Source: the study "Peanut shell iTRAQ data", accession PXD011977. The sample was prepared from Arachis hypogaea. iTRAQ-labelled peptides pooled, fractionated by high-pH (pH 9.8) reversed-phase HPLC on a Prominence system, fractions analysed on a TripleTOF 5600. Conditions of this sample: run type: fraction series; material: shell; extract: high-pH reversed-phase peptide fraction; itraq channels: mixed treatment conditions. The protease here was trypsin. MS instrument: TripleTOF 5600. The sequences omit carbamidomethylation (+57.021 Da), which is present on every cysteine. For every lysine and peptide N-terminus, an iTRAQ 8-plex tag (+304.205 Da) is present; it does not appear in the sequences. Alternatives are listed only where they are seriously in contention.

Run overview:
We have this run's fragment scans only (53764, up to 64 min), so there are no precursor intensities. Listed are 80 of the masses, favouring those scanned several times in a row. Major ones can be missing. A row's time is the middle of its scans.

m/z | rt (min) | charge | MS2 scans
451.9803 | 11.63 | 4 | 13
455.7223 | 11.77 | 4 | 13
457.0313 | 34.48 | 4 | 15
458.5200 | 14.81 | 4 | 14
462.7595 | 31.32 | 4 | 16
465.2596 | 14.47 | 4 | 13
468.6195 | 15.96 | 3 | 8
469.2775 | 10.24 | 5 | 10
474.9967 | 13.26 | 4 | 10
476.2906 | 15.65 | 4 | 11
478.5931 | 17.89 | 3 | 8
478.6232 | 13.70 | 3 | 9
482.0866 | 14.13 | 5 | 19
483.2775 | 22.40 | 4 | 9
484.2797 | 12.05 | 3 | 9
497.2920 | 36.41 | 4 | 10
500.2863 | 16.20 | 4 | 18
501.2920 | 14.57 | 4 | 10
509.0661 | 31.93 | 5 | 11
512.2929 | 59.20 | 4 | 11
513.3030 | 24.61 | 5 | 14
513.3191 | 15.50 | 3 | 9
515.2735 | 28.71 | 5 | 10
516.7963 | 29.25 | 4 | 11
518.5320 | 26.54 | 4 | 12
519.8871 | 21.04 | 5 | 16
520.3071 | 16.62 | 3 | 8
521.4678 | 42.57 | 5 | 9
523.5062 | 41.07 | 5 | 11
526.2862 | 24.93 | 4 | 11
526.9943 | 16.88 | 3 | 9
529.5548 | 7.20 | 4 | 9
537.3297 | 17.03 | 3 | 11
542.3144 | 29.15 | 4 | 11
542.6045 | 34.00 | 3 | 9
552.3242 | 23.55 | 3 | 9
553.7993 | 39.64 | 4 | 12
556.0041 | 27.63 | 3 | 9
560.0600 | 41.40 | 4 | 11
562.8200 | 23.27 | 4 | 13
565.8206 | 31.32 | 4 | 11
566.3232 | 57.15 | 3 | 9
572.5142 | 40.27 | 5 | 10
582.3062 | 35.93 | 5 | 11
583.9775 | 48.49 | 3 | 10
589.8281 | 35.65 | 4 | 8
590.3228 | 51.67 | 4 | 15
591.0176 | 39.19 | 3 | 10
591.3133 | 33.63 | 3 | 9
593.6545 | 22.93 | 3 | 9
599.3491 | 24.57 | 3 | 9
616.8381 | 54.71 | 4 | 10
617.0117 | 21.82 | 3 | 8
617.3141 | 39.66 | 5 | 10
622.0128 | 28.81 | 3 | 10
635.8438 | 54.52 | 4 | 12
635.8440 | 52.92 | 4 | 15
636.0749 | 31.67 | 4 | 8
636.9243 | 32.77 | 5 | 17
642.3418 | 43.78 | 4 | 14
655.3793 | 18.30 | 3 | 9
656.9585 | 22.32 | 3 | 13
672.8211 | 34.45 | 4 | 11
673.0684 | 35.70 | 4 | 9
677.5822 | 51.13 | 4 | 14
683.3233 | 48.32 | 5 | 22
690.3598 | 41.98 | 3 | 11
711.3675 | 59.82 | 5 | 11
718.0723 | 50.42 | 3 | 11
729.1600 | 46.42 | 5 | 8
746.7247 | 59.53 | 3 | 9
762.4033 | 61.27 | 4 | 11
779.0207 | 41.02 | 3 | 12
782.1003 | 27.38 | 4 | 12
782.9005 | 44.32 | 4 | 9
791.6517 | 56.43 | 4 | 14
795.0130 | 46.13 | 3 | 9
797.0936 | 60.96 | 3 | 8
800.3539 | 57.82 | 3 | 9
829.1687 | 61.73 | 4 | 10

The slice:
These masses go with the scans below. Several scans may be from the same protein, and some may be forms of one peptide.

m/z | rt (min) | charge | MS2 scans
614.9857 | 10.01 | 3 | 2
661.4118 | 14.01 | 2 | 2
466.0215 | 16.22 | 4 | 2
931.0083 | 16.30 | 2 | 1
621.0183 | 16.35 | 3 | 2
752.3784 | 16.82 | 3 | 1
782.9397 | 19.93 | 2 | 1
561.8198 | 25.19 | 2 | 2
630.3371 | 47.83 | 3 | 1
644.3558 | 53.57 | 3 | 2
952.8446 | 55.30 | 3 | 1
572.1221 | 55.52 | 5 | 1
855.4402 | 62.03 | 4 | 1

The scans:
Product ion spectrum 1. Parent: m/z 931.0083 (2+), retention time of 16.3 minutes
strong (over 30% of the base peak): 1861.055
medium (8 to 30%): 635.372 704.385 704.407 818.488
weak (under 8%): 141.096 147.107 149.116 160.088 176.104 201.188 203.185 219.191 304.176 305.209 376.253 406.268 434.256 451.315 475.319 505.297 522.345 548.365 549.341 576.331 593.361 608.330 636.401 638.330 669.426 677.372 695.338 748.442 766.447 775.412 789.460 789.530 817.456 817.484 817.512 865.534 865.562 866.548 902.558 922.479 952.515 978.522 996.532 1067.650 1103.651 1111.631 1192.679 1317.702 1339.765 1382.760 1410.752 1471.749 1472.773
Fragment annotation: 451.315 (y1 +K) | 669.426 (y3 +FA) | 865.534 (y5 +PV) | 1067.650 (y7 +TT) | 1382.760 (y10 +ESV) | 608.330 (b3 +SSE) | 695.338 (b4 +S) | 996.532 (b7 +VTT) | 1410.752 (b11) | 978.522 (b7-H2O) | 1861.055 (prec)
Proposed peptide: SSESVTTPVFAK [0.90]

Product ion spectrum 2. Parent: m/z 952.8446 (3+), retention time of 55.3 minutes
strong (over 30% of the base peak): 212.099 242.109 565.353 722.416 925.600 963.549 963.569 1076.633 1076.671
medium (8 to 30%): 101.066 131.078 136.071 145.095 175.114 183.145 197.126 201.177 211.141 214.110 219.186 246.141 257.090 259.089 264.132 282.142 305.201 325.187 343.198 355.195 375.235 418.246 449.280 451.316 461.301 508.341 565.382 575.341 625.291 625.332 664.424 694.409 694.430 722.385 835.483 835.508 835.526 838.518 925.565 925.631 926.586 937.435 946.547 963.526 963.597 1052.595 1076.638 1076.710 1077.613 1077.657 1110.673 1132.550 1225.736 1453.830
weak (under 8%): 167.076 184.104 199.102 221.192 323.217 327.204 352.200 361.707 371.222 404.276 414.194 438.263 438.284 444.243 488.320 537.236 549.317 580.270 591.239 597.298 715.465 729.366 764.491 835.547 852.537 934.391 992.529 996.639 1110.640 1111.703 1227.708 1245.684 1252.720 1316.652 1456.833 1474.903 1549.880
Fragment annotation: 451.316 (y1 +K) | 508.341 (y2 +G) | 565.353 (y3 +G) | 664.424 (y4 +V) | 1052.595 (y8) | 461.301 (b2 +GV) | 575.341 (b3 +N) | 722.416 (b4 +F) | 835.508 (b5 +I) | 963.549 (b6 +Q) | 1076.638 (b7 +I) | 946.547 (b6-NH3) | 1456.833 (b11-H2O)
Proposed peptide: GVNFIQIPTTVMAQVDSSVGGK [0.99]

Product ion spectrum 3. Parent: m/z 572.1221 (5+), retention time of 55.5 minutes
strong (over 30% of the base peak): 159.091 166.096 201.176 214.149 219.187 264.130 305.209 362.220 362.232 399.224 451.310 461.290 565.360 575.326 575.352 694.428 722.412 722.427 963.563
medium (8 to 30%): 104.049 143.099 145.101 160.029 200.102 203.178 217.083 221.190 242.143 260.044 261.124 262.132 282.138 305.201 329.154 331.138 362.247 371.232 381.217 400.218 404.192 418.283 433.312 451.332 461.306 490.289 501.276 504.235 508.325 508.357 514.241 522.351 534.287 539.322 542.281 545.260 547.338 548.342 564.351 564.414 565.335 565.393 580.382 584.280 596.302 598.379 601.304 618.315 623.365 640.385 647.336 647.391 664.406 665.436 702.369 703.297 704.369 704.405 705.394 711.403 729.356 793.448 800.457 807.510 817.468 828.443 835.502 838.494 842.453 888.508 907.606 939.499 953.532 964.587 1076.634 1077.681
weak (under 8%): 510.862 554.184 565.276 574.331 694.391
Same neutral mass as scan 2, in a different charge state and at about the same time. Recurring here: that scan's b2, b3, b4, b5, b6, b7, y1 and y3.
Fragment annotation: 451.310 (y1 +K) | 565.360 (y3 +GG) | 838.494 (y6 +SSV) | 953.532 (y7 +D) | 842.453 (y14++) | 362.232 (b1 +G) | 461.306 (b2 +V) | 575.352 (b3 +N) | 722.412 (b4 +F) | 835.502 (b5 +I) | 963.563 (b6 +Q) | 1076.634 (b7 +I) | 548.342 (y3-NH3) | 647.391 (y4-NH3) | 704.405 (b4-H2O) | 705.394 (b4-NH3) | 433.312 (a2) | 807.510 (a5) | 399.224 (internal PTTV) | 601.304 (internal PTTVMA)
Proposed peptide: GVNFIQIPTTVMAQVDSSVGGK [0.99]

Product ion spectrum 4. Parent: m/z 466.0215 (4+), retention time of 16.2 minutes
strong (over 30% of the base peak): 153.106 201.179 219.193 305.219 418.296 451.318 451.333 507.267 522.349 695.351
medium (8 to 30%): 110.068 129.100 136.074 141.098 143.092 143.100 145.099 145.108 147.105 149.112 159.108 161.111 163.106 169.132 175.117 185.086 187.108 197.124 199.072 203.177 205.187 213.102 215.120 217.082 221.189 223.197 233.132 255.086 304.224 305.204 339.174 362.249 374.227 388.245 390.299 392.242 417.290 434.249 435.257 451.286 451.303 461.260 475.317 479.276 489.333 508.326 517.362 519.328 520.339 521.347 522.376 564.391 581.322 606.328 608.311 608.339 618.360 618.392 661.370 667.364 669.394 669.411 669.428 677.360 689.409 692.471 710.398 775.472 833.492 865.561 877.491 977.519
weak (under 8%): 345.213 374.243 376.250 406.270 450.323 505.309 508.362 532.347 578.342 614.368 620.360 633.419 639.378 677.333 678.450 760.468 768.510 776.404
The same neutral mass as scan 1, in a different charge state and at about the same time. The peaks in common include scan 1's b4, y1 and y3.
Fragment annotation: 451.318 (y1 +K) | 522.349 (y2 +A) | 669.428 (y3 +F) | 865.561 (y5 +PV) | 392.242 (b1 +S) | 479.276 (b2 +S) | 608.311 (b3 +E) | 695.351 (b4 +S) | 618.360 (y9-H2O++) | 461.260 (b2-H2O) | 677.333 (b4-H2O) | 776.404 (b5-H2O) | 451.286 (a2)
Proposed peptide: SSESVTTPVFAK [0.99]

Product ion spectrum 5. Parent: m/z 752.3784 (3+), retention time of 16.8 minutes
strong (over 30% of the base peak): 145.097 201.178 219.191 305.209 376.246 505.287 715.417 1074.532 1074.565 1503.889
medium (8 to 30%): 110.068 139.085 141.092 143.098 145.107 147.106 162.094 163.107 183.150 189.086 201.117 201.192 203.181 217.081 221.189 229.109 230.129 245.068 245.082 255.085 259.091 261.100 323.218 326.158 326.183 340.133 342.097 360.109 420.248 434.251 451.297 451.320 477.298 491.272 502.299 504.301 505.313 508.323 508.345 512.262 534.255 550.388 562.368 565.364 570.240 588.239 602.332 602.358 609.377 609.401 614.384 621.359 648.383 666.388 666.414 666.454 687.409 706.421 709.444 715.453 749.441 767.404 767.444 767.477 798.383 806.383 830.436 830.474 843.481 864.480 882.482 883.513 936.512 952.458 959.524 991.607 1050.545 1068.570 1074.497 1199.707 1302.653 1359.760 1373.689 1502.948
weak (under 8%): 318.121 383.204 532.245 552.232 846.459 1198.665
Fragment annotation: 451.320 (y1 +K) | 508.345 (y2 +G) | 609.377 (y3 +T) | 666.414 (y4 +G) | 767.444 (y5 +T) | 882.482 (y6 +D) | 376.246 (b1 +A) | 505.287 (b2 +E) | 715.417 (b4 +PI) | 1074.532 (b7 +DED) | 1302.653 (b9 +LD) | 1373.689 (b10 +A) | 749.441 (y5-H2O) | 864.480 (y6-H2O) | 936.512 (y7-NH3) | 1050.545 (y8-H2O) | 477.298 (a2) | 570.240 (internal PIDED)
Proposed peptide: AEPIDEDLDADTGTGK [0.99]

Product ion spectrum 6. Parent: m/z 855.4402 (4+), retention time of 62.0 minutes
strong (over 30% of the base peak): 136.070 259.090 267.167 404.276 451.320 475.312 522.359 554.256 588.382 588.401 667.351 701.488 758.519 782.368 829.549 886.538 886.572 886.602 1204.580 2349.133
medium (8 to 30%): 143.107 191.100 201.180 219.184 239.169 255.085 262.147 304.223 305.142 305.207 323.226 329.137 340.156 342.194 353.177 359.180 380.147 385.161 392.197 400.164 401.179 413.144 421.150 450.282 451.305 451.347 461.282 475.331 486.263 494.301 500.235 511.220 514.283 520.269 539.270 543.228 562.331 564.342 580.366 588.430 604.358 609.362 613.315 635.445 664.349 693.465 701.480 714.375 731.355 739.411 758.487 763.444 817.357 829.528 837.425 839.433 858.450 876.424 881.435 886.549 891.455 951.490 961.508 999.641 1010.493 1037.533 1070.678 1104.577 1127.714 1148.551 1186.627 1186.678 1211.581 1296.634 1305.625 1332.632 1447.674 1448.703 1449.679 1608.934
Fragment annotation: 262.147 (y2 +SR) | 554.256 (y4 +YE) | 667.351 (y5 +I) | 782.368 (y6 +D) | 881.435 (y7 +V) | 1010.493 (y8 +E) | 1204.580 (y10 +GH) | 1332.632 (y11 +Q) | 1447.674 (y12 +D) | 837.425 (y14++ +LL) | 2349.133 (y21) | 404.276 (b1 +V) | 475.312 (b2 +A) | 588.401 (b3 +I) | 701.488 (b4 +I) | 758.519 (b5 +G) | 829.549 (b6 +A) | 886.572 (b7 +G) | 999.641 (b8 +L) | 1070.678 (b9 +A) | 1127.714 (b10 +G) | 380.147 (internal YES)
Proposed peptide: VAIIGAGLAGMSTAVELLDQGHEVDIYESR [0.99]

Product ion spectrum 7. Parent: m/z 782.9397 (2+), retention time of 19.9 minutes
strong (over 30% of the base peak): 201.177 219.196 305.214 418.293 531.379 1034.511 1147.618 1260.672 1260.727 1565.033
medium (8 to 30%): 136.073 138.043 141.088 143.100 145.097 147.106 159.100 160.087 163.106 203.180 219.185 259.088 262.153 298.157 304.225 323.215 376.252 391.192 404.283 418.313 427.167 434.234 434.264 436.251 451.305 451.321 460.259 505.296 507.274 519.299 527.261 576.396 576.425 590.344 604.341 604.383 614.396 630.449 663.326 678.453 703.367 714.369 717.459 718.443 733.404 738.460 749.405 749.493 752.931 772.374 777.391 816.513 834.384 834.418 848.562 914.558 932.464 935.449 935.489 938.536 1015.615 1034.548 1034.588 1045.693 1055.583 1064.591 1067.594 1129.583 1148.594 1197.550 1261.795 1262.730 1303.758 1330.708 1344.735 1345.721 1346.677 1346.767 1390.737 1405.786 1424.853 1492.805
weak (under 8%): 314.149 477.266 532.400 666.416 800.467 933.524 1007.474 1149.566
Fragment annotation: 262.153 (y2 +SR) | 391.192 (y3 +E) | 834.384 (y8) | 935.449 (y9 +T) | 1034.511 (y10 +V) | 1147.618 (y11 +I) | 418.293 (b1 +I) | 531.379 (b2 +I) | 630.449 (b3 +V) | 1303.758 (b10) | 1129.583 (y11-H2O) | 914.558 (b7-H2O) | 305.214 (tag ion)
Proposed peptide: IIVTGGSLEESR [0.99]

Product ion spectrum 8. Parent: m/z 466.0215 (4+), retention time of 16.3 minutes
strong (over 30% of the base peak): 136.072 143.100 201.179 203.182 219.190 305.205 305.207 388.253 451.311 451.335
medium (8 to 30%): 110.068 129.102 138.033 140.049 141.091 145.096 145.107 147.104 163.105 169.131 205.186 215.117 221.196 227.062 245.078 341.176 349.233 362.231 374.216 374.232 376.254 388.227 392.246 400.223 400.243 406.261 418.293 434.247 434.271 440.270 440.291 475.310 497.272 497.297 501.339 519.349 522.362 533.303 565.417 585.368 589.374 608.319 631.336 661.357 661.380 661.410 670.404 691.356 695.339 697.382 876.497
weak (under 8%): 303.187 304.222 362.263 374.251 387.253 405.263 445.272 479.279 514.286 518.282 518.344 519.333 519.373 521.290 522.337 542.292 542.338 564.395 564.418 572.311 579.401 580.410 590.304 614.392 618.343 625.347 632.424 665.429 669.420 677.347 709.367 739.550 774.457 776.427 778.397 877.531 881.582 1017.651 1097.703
The same precursor as scan 4 and at about the same time. Shared peaks include scan 4's b1, b2, b3, b4, y1, y2 and y3.
Fragment annotation: 451.311 (y1 +K) | 522.362 (y2 +A) | 669.420 (y3 +F) | 392.246 (b1 +S) | 479.279 (b2 +S) | 608.319 (b3 +E) | 695.339 (b4 +S) | 590.304 (b3-H2O) | 677.347 (b4-H2O)
Proposed peptide: SSESVTTPVFAK [0.90]

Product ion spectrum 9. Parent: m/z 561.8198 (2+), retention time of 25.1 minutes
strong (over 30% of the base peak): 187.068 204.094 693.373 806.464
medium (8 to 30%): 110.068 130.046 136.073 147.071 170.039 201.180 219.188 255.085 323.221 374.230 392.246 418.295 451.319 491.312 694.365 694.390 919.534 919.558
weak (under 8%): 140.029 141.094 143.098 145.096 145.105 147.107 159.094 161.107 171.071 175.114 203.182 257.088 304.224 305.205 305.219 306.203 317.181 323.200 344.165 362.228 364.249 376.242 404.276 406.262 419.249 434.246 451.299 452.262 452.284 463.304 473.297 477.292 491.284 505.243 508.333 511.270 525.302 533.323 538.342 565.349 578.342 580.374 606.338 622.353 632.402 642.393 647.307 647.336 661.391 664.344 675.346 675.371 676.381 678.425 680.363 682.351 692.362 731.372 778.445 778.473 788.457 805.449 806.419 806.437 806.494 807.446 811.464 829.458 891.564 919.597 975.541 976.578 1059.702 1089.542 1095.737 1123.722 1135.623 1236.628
Fragment annotation: 204.094 (y2 +GQ) | 317.181 (y3 +L) | 392.246 (b1 +S) | 491.312 (b2 +V) | 578.342 (b3 +S) | 693.373 (b4 +D) | 806.464 (b5 +I) | 919.534 (b6 +L) | 976.578 (b7 +G) | 187.068 (y2-NH3) | 473.297 (b2-H2O) | 675.371 (b4-H2O) | 788.457 (b5-H2O) | 364.249 (a1)
Proposed peptide: SVSDILGQ [0.99]

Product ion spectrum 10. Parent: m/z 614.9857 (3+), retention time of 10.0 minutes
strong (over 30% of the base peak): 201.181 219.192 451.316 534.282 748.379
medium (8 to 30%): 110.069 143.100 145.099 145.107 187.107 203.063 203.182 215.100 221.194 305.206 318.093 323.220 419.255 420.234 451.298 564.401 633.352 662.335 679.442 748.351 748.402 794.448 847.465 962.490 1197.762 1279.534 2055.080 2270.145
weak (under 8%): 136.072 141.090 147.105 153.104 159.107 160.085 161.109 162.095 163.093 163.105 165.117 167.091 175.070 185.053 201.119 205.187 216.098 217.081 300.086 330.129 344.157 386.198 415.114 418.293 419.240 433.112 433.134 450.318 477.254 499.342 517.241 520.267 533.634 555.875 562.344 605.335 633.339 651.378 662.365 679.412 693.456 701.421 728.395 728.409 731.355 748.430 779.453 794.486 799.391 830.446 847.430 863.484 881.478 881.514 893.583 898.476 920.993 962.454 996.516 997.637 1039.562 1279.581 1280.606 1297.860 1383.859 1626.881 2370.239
Fragment annotation: 451.316 (y1 +K) | 564.401 (y2 +I) | 679.442 (y3 +D) | 794.448 (y4 +D) | 881.478 (y5 +S) | 996.516 (y6 +D) | 419.255 (b1 +N) | 534.282 (b2 +D) | 633.352 (b3 +V) | 748.379 (b4 +D) | 847.430 (b5 +V) | 962.490 (b6 +D) | 1279.581 (b9 +SDD) | 863.484 (y5-H2O) | 731.355 (b4-NH3) | 318.093 (internal DSD) | 330.129 (internal DVD)
Proposed peptide: NDVDVDSDDIK [0.99]

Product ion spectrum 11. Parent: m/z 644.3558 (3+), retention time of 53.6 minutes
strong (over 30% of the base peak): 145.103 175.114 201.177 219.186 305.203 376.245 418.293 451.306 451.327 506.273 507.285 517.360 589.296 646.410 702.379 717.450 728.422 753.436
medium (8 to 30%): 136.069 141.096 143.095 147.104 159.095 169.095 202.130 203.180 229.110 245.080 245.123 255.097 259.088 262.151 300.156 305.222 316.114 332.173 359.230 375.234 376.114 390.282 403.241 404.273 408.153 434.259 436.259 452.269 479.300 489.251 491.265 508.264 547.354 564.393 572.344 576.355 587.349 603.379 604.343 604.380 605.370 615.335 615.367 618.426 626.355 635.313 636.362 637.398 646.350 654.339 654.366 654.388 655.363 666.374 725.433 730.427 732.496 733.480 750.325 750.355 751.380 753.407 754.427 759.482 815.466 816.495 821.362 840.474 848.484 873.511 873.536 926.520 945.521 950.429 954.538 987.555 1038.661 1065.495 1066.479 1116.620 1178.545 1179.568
Fragment annotation: 589.296 (y5) | 702.379 (y6 +I) | 815.466 (y7 +I) | 418.293 (b1 +I) | 517.360 (b2 +V) | 646.410 (b3 +E) | 759.482 (b4 +L) | 873.536 (b5 +N) | 1116.620 (b7 +NE)
Proposed peptide: IVELNNEIIGEIDR [0.99]

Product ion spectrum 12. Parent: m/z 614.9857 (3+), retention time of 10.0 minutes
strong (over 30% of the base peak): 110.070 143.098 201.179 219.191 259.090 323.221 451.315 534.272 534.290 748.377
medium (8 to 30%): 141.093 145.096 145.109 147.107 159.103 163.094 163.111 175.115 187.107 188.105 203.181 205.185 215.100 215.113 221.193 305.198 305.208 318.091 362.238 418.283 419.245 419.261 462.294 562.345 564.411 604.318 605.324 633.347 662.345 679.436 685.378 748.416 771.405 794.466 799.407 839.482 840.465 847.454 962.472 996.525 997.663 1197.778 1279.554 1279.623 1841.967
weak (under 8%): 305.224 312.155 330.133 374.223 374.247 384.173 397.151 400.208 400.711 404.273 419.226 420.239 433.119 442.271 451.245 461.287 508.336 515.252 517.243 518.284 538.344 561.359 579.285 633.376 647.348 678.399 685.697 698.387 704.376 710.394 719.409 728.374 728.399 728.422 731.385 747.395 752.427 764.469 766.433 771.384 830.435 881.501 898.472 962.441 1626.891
Same precursor as scan 10 and at about the same time. Recurring here: scan 10's b4, b6, b9, y1, y2, y3, y4 and y6.
Fragment annotation: 451.315 (y1 +K) | 564.411 (y2 +I) | 679.436 (y3 +D) | 794.466 (y4 +D) | 881.501 (y5 +S) | 996.525 (y6 +D) | 419.261 (b1 +N) | 534.290 (b2 +D) | 633.347 (b3 +V) | 748.377 (b4 +D) | 847.454 (b5 +V) | 962.472 (b6 +D) | 1279.554 (b9 +SDD) | 830.435 (b5-NH3) | 330.133 (internal DVD)
Proposed peptide: NDVDVDSDDIK [0.99]

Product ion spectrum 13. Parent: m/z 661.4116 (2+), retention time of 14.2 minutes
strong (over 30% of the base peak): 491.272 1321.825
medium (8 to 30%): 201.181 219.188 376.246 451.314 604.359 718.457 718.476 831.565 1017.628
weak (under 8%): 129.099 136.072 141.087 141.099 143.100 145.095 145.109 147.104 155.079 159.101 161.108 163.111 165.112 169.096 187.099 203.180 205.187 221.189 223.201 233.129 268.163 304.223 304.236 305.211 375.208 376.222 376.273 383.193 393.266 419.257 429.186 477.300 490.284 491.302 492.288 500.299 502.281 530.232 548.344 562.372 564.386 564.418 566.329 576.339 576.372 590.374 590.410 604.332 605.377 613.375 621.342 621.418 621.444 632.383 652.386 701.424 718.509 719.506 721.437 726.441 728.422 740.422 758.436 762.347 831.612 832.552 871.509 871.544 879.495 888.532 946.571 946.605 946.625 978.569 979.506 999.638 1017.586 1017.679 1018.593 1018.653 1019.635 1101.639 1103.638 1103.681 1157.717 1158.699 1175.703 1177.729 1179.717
Fragment annotation: 451.314 (y1 +K) | 621.418 (y3 +GL) | 718.476 (y4 +P) | 831.565 (y5 +L) | 946.571 (y6 +D) | 376.246 (b1 +A) | 491.272 (b2 +D) | 604.359 (b3 +L) | 701.424 (b4 +P) | 758.436 (b5 +G) | 871.509 (b6 +L) | 740.422 (b5-H2O) | 576.372 (a3) | 1321.825 (prec) | 268.163 (internal LPG) | 305.211 (tag ion)
Proposed peptide: ADLPGLK [0.98]

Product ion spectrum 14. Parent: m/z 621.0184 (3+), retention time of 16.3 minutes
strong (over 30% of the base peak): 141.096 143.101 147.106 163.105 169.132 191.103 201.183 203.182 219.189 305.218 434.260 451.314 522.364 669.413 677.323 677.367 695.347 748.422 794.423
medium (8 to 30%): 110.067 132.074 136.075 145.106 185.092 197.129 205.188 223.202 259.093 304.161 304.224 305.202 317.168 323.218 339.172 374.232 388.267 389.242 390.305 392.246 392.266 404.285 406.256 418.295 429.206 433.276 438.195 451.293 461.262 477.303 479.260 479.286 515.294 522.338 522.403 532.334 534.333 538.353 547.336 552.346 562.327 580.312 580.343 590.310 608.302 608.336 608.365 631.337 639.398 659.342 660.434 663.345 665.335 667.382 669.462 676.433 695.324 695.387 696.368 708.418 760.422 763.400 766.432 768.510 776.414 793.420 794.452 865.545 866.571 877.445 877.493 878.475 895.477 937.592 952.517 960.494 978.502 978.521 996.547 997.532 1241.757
The same neutral mass as scan 4, in a different charge state and at about the same time. The peaks in common include scan 4's b1, b2, b4, y1, y3 and y5.
Fragment annotation: 451.314 (y1 +K) | 522.364 (y2 +A) | 669.413 (y3 +F) | 865.545 (y5 +PV) | 433.276 (y5++) | 534.333 (y7++ +TT) | 392.246 (b1 +S) | 479.286 (b2 +S) | 695.347 (b4 +ES) | 794.423 (b5 +V) | 895.477 (b6 +T) | 461.262 (b2-H2O) | 590.310 (b3-H2O) | 776.414 (b5-H2O) | 877.445 (b6-H2O) | 978.502 (b7-H2O) | 766.432 (a5)
Proposed peptide: SSESVTTPVFAK [0.99]

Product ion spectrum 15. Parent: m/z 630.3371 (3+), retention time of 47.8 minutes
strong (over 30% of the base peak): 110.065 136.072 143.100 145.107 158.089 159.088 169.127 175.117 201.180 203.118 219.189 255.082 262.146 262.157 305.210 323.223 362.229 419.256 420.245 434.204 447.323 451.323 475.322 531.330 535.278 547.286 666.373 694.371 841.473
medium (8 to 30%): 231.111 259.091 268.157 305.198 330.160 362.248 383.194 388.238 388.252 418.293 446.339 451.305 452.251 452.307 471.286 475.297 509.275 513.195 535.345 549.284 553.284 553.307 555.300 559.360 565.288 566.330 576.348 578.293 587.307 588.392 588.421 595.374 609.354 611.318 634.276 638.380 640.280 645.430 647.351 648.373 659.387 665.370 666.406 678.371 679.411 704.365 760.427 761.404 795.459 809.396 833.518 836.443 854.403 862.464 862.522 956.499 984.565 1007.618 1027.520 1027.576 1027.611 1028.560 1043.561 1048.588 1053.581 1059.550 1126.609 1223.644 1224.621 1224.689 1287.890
Fragment annotation: 175.117 (y1 +R) | 531.330 (y5) | 841.473 (y7 +YF) | 956.499 (y8 +D) | 1027.520 (y9 +A) | 1126.609 (y10 +V) | 1223.644 (y11 +P) | 452.251 (b1 +M[Oxidation]) | 553.307 (b2 +T) | 666.373 (b3 +L) | 862.522 (b5 +PV) | 1048.588 (b7 +AD) | 555.300 (y10-NH3++) | 535.278 (b2-H2O) | 648.373 (b3-H2O) | 638.380 (a3)
Proposed peptide: M[Oxidation]TLPVADYFSLVGR [0.90]

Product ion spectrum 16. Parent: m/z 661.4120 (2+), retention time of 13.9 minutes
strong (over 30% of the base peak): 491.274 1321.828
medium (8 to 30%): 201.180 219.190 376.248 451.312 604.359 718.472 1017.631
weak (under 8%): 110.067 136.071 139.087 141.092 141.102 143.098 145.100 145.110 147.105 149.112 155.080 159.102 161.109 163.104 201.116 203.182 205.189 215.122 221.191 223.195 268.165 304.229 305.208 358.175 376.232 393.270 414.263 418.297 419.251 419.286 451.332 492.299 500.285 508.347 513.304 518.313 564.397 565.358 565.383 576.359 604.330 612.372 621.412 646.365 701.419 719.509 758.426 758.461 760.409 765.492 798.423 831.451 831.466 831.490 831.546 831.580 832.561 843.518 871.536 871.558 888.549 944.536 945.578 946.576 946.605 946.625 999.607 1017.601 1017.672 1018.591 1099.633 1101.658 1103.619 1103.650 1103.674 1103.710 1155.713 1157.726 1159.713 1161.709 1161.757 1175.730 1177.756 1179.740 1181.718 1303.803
Same precursor as scan 13 and at about the same time. The peaks in common include that scan's b3, b4, b5, y1, y3, y4, y5 and y6.
Fragment annotation: 451.312 (y1 +K) | 564.397 (y2 +L) | 621.412 (y3 +G) | 718.472 (y4 +P) | 831.546 (y5 +L) | 946.576 (y6 +D) | 376.248 (b1 +A) | 491.274 (b2 +D) | 604.359 (b3 +L) | 701.419 (b4 +P) | 758.426 (b5 +G) | 871.536 (b6 +L) | 576.359 (a3) | 843.518 (a6) | 1321.828 (prec) | 268.165 (internal LPG) | 305.208 (tag ion)
Proposed peptide: ADLPGLK [0.98]

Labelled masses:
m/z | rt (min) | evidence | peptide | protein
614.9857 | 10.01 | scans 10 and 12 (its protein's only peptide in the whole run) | NDVDVDSDDIK | Cell division cycle 5-like protein (A0A445EDG4) (rests on one peptide)
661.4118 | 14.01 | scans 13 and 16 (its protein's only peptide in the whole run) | ADLPGLK | SHSP domain-containing protein (A0A444ZWK8) (rests on one peptide)
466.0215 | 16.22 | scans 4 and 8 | SSESVTTPVFAK | Peptidase A1 domain-containing protein (A0A444YPT7)
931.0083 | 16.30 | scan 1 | SSESVTTPVFAK | Peptidase A1 domain-containing protein (A0A444YPT7)
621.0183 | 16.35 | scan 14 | SSESVTTPVFAK | Peptidase A1 domain-containing protein (A0A444YPT7)
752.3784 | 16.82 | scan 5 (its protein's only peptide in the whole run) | AEPIDEDLDADTGTGK | non-specific serine/threonine protein kinase (A0A444ZSJ6) (rests on one peptide)
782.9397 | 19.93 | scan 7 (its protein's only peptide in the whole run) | IIVTGGSLEESR | Uncharacterized protein (A0A445B2H7) (rests on one peptide)
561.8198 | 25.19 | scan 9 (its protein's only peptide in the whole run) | SVSDILGQ | TATA element modulatory factor 1 TATA binding domain-containing protein (A0A445BQ01) (rests on one peptide)
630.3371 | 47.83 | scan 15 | M[Oxidation]TLPVADYFSLVGR | Peptidase A1 domain-containing protein (A0A444YPT7)
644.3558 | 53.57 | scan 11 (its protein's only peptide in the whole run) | IVELNNEIIGEIDR | acetyl-CoA carboxytransferase (A0A445DDG8) (rests on one peptide)
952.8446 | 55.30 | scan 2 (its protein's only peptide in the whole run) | GVNFIQIPTTVMAQVDSSVGGK | 3-dehydroquinate synthase, chloroplastic (A0A444WUN5) (rests on one peptide)
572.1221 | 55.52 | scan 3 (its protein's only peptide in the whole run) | GVNFIQIPTTVMAQVDSSVGGK | 3-dehydroquinate synthase, chloroplastic (A0A444WUN5) (rests on one peptide)
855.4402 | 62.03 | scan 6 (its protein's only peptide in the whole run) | VAIIGAGLAGMSTAVELLDQGHEVDIYESR | Zeta-carotene desaturase (A0A445BJQ8) (rests on one peptide)

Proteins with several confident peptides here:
- Scans 1, 4, 8, 14 and 15: 2 peptides of Peptidase A1 domain-containing protein (Ahy_B06g083475, A0A444YPT7). These scans cover residues 73-84 and 402-415 of its 472 residues.